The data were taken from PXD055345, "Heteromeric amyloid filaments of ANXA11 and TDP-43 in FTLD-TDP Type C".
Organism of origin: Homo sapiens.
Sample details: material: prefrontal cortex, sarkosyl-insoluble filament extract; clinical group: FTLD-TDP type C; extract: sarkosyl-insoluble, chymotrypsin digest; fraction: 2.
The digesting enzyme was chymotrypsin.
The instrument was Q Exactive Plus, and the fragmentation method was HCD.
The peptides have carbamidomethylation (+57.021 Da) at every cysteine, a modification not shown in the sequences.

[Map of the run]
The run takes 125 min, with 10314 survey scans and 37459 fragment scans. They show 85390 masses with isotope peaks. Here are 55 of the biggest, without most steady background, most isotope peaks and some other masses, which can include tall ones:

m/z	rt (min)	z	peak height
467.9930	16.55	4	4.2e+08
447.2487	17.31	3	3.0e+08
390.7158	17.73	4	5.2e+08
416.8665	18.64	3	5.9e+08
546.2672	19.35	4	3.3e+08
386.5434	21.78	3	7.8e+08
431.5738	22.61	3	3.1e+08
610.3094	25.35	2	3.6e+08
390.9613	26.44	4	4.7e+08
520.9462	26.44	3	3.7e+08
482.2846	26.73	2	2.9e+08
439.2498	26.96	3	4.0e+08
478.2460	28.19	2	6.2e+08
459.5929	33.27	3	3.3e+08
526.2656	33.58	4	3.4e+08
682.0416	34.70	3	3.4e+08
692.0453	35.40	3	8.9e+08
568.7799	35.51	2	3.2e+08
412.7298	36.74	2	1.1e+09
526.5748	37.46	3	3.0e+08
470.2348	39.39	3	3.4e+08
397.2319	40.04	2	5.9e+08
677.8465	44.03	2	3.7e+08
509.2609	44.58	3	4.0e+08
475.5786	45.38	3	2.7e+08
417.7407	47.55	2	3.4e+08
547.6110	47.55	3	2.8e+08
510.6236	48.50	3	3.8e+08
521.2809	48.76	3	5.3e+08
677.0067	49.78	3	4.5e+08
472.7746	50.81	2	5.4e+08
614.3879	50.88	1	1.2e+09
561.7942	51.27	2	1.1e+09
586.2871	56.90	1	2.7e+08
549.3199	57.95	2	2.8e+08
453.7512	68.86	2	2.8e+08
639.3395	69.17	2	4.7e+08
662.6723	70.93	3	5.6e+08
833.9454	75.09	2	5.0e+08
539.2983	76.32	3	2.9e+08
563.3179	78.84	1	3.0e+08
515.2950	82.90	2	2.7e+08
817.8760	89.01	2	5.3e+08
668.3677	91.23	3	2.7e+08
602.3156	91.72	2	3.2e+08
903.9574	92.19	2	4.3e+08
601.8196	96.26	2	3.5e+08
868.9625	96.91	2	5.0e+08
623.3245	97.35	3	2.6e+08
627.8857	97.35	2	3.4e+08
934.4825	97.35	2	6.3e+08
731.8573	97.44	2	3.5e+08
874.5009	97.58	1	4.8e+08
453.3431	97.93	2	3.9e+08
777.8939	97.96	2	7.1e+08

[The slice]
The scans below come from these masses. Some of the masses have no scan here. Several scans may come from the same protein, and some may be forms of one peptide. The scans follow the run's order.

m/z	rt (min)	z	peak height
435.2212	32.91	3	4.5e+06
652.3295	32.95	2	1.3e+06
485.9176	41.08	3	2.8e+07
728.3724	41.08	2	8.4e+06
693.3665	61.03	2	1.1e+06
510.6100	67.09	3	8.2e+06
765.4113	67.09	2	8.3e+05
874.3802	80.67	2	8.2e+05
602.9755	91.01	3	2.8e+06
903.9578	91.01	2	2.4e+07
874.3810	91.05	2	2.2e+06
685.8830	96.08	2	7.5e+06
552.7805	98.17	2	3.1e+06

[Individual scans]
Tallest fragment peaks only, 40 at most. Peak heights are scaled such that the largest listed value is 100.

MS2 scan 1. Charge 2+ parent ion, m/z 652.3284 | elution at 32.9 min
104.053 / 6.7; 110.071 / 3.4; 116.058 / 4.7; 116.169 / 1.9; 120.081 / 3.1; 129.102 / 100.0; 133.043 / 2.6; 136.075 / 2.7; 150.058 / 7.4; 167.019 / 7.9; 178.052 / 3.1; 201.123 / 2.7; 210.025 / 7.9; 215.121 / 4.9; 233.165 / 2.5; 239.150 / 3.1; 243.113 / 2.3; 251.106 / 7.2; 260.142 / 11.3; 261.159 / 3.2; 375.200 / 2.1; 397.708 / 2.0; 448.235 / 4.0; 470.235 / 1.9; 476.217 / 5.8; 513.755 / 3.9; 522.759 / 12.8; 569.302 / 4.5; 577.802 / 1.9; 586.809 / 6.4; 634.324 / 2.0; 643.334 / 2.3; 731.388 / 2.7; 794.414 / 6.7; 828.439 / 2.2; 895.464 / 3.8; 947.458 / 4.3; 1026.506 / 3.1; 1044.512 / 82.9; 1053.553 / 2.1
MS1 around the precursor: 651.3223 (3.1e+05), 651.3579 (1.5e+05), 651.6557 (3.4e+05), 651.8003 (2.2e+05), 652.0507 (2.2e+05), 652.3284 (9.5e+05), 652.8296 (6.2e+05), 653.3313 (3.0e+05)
Fragment annotation: 150.058 is y1, 251.106 is y2, 476.217 is y5, 731.388 is y7, 947.458 is y9, 1044.512 is y10, 522.759 is y10++, 586.809 is y11++, 260.142 is b2, 828.439 is b7, 1053.553 is b10, 577.802 is b11++, 1026.506 is y10-H2O, 513.755 is y10-H2O++, 243.113 is b2-NH3, 470.235 is PSER internal, 569.302 is PSERV internal, 104.053 is imm(M)
Assignment: MKPSERVPGATM [0.99]

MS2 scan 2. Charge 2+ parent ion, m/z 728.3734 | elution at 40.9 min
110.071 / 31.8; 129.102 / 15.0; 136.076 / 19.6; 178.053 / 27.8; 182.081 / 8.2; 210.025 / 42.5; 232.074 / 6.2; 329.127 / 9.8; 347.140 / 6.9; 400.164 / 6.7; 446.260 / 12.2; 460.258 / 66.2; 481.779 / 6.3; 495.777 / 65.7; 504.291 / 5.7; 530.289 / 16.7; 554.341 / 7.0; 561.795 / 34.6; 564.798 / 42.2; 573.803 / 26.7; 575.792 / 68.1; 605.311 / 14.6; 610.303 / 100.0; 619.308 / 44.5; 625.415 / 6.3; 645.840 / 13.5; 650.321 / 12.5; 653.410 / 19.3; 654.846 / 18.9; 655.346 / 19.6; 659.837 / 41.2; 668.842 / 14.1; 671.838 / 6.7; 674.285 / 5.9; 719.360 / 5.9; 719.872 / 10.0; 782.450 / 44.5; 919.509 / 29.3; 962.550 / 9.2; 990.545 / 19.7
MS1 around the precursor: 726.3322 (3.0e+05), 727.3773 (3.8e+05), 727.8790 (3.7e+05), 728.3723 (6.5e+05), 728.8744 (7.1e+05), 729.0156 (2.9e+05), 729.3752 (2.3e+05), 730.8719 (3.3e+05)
Fragment annotation: 674.285 is y6, 650.321 is y12++, 554.341 is b5, 653.410 is b6, 782.450 is b7, 919.509 is b8, 460.258 is b8++, 990.545 is b9, 495.777 is b9++, 575.792 is b10++, 619.308 is b11++, 668.842 is b12++, 610.303 is b11-H2O++, 659.837 is b12-H2O++, 625.415 is a6, 962.550 is a9, 719.360 is prec-H2O++, 232.074 is AC internal, 329.127 is CSV-H2O internal, 347.140 is CSV internal, 110.071 is imm(H)
Assignment: RGLQVVEHACSVT [0.99]

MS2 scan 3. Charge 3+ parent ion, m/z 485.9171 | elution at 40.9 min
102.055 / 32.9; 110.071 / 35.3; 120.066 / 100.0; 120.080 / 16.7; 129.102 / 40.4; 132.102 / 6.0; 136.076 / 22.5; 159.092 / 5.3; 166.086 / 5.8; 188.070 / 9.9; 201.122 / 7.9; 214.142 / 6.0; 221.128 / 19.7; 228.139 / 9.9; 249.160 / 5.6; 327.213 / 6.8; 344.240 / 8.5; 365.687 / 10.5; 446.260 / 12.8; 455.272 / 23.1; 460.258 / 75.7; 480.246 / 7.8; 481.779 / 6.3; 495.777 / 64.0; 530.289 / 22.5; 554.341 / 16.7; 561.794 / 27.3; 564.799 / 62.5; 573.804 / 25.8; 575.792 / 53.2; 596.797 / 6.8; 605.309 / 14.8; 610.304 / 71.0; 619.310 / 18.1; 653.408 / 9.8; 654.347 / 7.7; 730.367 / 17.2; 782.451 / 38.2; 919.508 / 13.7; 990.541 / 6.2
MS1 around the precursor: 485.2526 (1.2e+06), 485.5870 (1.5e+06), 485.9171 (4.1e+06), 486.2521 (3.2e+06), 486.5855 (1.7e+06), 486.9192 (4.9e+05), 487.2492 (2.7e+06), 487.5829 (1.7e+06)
The same neutral mass as scan 2, at another charge and at about the same time. The peaks in common include scan 2's b6, b7, b8, b8++, b9, b9++, b10++ and b11++.
Fragment annotation: 120.066 is y1, 327.213 is b3, 455.272 is b4, 228.139 is b4++, 554.341 is b5, 653.408 is b6, 782.451 is b7, 919.508 is b8, 460.258 is b8++, 990.541 is b9, 495.777 is b9++, 575.792 is b10++, 619.310 is b11++, 102.055 is y1-H2O, 201.122 is y2-H2O, 610.304 is b11-H2O++, 480.246 is prec-NH3+++, 110.071 is imm(H)
Assignment: RGLQVVEHACSVT [0.99]

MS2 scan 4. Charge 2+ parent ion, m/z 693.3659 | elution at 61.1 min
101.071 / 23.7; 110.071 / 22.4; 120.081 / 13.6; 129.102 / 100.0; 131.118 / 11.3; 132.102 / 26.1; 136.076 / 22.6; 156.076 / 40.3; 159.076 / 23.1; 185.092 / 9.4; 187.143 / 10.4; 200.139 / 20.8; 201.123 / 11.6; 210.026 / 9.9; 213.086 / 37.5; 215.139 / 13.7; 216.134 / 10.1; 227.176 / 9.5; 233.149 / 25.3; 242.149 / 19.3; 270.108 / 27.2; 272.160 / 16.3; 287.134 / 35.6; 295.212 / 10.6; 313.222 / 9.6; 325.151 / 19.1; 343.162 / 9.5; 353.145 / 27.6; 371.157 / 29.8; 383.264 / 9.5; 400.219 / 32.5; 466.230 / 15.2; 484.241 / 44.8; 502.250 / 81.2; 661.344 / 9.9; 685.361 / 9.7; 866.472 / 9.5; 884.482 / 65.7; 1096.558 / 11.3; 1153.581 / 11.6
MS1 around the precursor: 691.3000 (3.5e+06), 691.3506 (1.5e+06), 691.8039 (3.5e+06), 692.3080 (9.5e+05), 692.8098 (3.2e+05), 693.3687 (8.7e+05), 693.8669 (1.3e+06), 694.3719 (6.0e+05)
Fragment annotation: 132.102 is y1, 233.149 is y2, 502.250 is y5, 200.139 is b2, 313.222 is b3, 884.482 is b9, 1096.558 is b11, 1153.581 is b12, 215.139 is y2-H2O, 272.160 is y3-H2O, 484.241 is y5-H2O, 295.212 is b3-H2O, 866.472 is b9-H2O, 270.108 is PDG internal, 371.157 is PDGT internal, 101.071 is imm(Q)
Assignment: AKLLQDSGAPDGTL [0.90]

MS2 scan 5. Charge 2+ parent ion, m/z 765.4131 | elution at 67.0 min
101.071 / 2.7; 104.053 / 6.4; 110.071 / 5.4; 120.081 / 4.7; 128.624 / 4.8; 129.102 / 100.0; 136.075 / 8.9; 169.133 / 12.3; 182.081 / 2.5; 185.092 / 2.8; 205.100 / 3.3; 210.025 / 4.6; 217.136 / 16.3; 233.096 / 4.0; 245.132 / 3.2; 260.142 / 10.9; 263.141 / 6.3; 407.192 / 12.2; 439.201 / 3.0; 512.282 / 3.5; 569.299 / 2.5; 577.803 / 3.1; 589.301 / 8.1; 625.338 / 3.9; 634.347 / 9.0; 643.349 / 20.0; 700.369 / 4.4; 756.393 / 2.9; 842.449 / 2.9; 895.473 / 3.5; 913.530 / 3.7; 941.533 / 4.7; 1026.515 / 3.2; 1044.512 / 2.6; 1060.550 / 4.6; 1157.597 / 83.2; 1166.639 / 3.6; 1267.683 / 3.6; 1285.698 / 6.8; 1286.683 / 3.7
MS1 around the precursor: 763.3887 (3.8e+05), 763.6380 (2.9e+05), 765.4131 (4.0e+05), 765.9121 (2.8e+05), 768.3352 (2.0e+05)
Fragment annotation: 263.141 is y2, 589.301 is y6, 1060.550 is y10, 1157.597 is y11, 1285.698 is y12, 643.349 is y12++, 245.132 is b2, 842.449 is b7, 941.533 is b8, 1166.639 is b11, 1267.683 is b12, 634.347 is b12++, 700.369 is y13-NH3++, 625.338 is b12-H2O++, 217.136 is a2, 913.530 is a8, 756.393 is prec-H2O++, 185.092 is PS internal, 205.100 is TM-CO internal, 233.096 is TM internal, 260.142 is MK internal, 104.053 is imm(M)
Assignment: LMKPSERVPGATML [0.99]

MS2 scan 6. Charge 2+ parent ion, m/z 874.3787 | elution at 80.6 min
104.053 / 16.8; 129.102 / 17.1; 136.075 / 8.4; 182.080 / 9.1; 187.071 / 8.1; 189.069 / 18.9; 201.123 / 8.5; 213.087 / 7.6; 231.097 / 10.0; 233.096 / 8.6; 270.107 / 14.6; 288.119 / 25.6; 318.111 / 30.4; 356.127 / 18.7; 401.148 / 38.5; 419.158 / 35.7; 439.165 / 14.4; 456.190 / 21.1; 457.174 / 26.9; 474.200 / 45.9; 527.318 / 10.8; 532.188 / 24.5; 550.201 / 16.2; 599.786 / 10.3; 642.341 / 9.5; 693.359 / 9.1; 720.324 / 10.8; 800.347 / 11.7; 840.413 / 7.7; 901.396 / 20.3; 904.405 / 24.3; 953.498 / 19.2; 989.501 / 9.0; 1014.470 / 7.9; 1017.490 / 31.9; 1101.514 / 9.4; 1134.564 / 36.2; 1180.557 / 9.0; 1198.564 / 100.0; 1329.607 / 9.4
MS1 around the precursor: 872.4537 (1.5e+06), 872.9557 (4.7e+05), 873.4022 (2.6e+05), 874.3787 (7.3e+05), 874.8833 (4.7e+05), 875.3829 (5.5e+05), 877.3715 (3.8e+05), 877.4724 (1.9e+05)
Fragment annotation: 182.080 is y1, 800.347 is y6, 901.396 is y7, 1014.470 is y8, 1101.514 is y9, 1198.564 is y10, 599.786 is y10++, 1329.607 is y11, 189.069 is b2, 318.111 is b3, 419.158 is b4, 550.201 is b5, 1134.564 is y10-CH4SO, 1180.557 is y10-H2O, 401.148 is b4-H2O, 532.188 is b5-H2O, 187.071 is GE internal, 201.123 is SI internal, 213.087 is ET-H2O internal, 231.097 is ET internal, 233.096 is TM internal, 270.107 is GET-H2O internal, 288.119 is GET internal, 527.318 is PSITK internal, 642.341 is PSITKD internal, 104.053 is imm(M), 136.075 is imm(Y)
Assignment: MGETMPSITKDM[Oxidation]DLY [0.99]

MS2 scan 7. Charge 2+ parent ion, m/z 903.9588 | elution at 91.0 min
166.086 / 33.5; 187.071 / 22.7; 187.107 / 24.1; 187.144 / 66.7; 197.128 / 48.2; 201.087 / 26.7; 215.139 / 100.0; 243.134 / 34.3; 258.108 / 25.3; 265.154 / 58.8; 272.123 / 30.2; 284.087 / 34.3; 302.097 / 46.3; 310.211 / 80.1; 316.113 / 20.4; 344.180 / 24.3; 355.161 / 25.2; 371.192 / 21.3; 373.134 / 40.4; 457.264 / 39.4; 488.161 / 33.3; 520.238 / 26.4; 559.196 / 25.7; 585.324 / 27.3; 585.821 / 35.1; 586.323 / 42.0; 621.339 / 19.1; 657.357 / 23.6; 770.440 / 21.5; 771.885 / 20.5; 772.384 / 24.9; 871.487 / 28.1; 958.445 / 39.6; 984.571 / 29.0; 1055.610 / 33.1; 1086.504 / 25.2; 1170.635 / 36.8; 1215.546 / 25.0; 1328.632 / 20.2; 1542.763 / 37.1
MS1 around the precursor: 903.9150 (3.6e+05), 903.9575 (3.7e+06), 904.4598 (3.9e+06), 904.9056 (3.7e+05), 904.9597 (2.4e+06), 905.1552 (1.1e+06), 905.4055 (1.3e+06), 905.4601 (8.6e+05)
Fragment annotation: 166.086 is y1, 265.154 is y2, 215.139 is b2, 457.264 is b4, 585.324 is b5, 770.440 is b7, 871.487 is b8, 984.571 is b9, 1055.610 is b10, 1170.635 is b11, 585.821 is b11++, 621.339 is b12++, 1542.763 is b15, 771.885 is b15++, 197.128 is b2-H2O, 310.211 is b3-H2O, 187.144 is a2, 187.071 is AD internal, 201.087 is AE internal, 243.134 is LE internal, 258.108 is EQ internal, 272.123 is GDV internal, 284.087 is EGD-H2O internal, 302.097 is EGD internal, 316.113 is DAE internal, 344.180 is TLE internal, 371.192 is LEQ internal, 373.134 is DAEG internal, 586.323 is b11++ 13C, 772.384 is b15++ 13C
Assignment: ITLEQGKTLADAEGDVF [0.99]

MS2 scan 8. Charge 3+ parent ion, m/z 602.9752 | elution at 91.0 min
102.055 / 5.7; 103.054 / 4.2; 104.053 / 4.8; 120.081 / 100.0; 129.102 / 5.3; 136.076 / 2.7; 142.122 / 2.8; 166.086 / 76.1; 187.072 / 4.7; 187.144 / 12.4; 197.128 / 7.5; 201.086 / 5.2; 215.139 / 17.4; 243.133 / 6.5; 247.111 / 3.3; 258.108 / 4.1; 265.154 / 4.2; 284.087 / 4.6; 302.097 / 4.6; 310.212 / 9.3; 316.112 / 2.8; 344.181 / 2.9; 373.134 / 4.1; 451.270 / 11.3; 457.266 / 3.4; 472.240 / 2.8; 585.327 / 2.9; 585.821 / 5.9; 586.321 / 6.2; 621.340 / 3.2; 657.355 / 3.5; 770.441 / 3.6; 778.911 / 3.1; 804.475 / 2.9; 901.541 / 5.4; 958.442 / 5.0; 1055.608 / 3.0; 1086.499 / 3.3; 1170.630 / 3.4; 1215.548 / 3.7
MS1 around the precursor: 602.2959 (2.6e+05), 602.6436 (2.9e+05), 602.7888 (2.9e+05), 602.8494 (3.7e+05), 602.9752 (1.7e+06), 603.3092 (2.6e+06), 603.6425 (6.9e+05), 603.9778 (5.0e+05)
Same neutral mass as scan 7, at another charge and at about the same time. Shared peaks include scan 7's b5, b7, b10, b11, b11++, b12++, y1 and y2.
Fragment annotation: 166.086 is y1, 265.154 is y2, 215.139 is b2, 457.266 is b4, 585.327 is b5, 770.441 is b7, 1055.608 is b10, 1170.630 is b11, 585.821 is b11++, 621.340 is b12++, 197.128 is b2-H2O, 310.212 is b3-H2O, 187.144 is a2, 187.072 is AD internal, 201.086 is AE internal, 243.133 is LE internal, 258.108 is EQ internal, 284.087 is EGD-H2O internal, 302.097 is EGD internal, 316.112 is DAE internal, 344.181 is TLE internal, 373.134 is DAEG internal, 472.240 is TLEQ internal, 102.055 is imm(E), 120.081 is imm(F), 586.321 is b11++ 13C
Assignment: ITLEQGKTLADAEGDVF [0.99]

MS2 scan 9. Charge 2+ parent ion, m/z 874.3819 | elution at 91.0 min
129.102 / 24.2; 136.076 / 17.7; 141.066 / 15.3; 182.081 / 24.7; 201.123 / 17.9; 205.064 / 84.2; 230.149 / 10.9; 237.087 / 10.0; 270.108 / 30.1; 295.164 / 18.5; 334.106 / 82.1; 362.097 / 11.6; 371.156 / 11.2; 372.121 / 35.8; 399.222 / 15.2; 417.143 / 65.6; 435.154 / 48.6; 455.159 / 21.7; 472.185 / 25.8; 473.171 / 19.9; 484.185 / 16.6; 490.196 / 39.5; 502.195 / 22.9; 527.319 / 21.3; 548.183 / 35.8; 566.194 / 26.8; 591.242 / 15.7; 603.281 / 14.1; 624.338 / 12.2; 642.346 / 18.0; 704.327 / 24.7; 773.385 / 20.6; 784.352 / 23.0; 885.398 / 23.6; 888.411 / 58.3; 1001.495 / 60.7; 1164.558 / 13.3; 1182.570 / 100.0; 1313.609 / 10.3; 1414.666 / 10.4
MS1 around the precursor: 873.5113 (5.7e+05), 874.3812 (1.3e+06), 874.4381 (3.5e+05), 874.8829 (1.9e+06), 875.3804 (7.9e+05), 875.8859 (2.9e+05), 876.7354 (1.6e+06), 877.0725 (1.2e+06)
Fragment annotation: 182.081 is y1, 295.164 is y2, 784.352 is y6, 885.398 is y7, 1182.570 is y10, 1313.609 is y11, 1414.666 is y12, 205.064 is b2, 334.106 is b3, 435.154 is b4, 566.194 is b5, 1164.558 is y10-H2O, 141.066 is b2-CH4SO, 270.108 is b3-CH4SO, 371.156 is b4-CH4SO, 417.143 is b4-H2O, 502.195 is b5-CH4SO, 548.183 is b5-H2O, 201.123 is SI internal, 230.149 is TK internal, 399.222 is PSIT internal, 490.196 is KDMD internal, 527.319 is PSITK internal, 642.346 is PSITKD internal, 136.076 is imm(Y)
Assignment: M[Oxidation]GETMPSITKDMDLY [0.99]

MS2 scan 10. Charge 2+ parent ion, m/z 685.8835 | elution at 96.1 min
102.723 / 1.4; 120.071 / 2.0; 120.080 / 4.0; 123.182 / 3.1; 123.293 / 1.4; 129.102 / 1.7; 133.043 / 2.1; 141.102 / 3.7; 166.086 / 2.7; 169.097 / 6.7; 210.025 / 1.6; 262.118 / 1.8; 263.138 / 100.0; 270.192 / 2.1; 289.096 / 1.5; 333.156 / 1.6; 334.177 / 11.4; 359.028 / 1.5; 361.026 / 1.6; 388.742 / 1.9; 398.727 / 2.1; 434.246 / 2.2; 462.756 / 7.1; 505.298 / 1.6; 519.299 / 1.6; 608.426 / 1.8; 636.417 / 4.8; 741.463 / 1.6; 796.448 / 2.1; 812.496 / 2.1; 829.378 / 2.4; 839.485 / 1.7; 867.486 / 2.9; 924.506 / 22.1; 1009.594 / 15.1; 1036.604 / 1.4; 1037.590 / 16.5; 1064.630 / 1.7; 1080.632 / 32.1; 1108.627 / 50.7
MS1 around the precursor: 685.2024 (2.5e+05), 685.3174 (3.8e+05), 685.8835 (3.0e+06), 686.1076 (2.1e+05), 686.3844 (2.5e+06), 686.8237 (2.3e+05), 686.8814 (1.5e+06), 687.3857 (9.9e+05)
Fragment annotation: 166.086 is y1, 263.138 is y2, 334.177 is y3, 270.192 is b2, 636.417 is b6, 796.448 is b7, 398.727 is b7++, 867.486 is b8, 434.246 is b8++, 924.506 is b9, 462.756 is b9++, 1037.590 is b10, 519.299 is b10++, 1108.627 is b11, 608.426 is a6, 839.485 is a8, 1009.594 is a10, 1080.632 is a11, 141.102 is AP-CO internal, 169.097 is AP internal, 289.096 is CAG internal, 120.080 is imm(F), 133.043 is imm(C(cam))
Assignment: RLPLGVCAGIAPF [0.99]

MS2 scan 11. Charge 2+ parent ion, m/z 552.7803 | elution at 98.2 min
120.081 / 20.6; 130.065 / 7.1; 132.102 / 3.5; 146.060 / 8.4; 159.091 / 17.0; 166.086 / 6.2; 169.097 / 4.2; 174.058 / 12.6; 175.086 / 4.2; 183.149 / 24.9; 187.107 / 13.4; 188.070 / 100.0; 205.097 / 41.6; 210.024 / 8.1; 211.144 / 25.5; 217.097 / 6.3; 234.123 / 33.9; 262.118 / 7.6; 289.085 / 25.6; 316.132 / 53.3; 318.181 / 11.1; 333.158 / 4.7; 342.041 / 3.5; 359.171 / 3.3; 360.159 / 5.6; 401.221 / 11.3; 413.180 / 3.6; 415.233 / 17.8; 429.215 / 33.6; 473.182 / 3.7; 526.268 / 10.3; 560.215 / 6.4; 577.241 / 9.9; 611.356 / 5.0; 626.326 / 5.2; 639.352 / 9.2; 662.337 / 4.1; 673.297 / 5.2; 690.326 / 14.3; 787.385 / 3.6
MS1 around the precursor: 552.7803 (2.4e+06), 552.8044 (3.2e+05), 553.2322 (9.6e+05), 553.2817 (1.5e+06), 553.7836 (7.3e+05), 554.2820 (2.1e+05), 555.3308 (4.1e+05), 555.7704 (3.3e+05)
Fragment annotation: 205.097 is y1, 318.181 is y2, 415.233 is y3, 262.118 is b2, 359.171 is b3, 577.241 is b5, 690.326 is b6, 787.385 is b7, 611.356 is y5-CH4SO, 413.180 is b4-NH3, 560.215 is b5-NH3, 626.326 is b6-CH4SO, 673.297 is b6-NH3, 234.123 is a2, 316.132 is PAM[Oxidation] internal, 429.215 is PAM[Oxidation]I internal, 526.268 is PAM[Oxidation]IP internal, 639.352 is PAM[Oxidation]IPL internal, 120.081 is imm(F), 159.091 is imm(W)
Assignment: NFPAM[Oxidation]IPLW [0.99]

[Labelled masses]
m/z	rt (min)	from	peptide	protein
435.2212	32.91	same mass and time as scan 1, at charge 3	MKPSERVPGATM	ALDH6A1
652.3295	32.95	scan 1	MKPSERVPGATM	ALDH6A1
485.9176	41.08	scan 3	RGLQVVEHACSVT	ALDH6A1
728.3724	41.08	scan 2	RGLQVVEHACSVT	ALDH6A1
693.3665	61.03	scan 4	AKLLQDSGAPDGTL	ALDH6A1
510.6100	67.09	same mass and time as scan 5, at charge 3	LMKPSERVPGATML	ALDH6A1
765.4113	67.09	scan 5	LMKPSERVPGATML	ALDH6A1
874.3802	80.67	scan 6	MGETMPSITKDM[Oxidation]DLY	ALDH6A1
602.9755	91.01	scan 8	ITLEQGKTLADAEGDVF	ALDH6A1
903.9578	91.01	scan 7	ITLEQGKTLADAEGDVF	ALDH6A1
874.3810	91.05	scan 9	M[Oxidation]GETMPSITKDMDLY	ALDH6A1
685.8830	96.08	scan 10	RLPLGVCAGIAPF	ALDH6A1
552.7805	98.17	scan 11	NFPAM[Oxidation]IPLW	ALDH6A1

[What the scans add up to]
- Scans 1, 2, 3, 4, 5, 6, 7, 8, 9, 10 and 11: 8 peptides of Methylmalonate-semialdehyde/malonate-semialdehyde dehydrogenase [acylating], mitochondrial (ALDH6A1, Q02252). These scans cover residues 123-152, 156-170, 173-194, 207-220 and 222-235 of its 535 residues.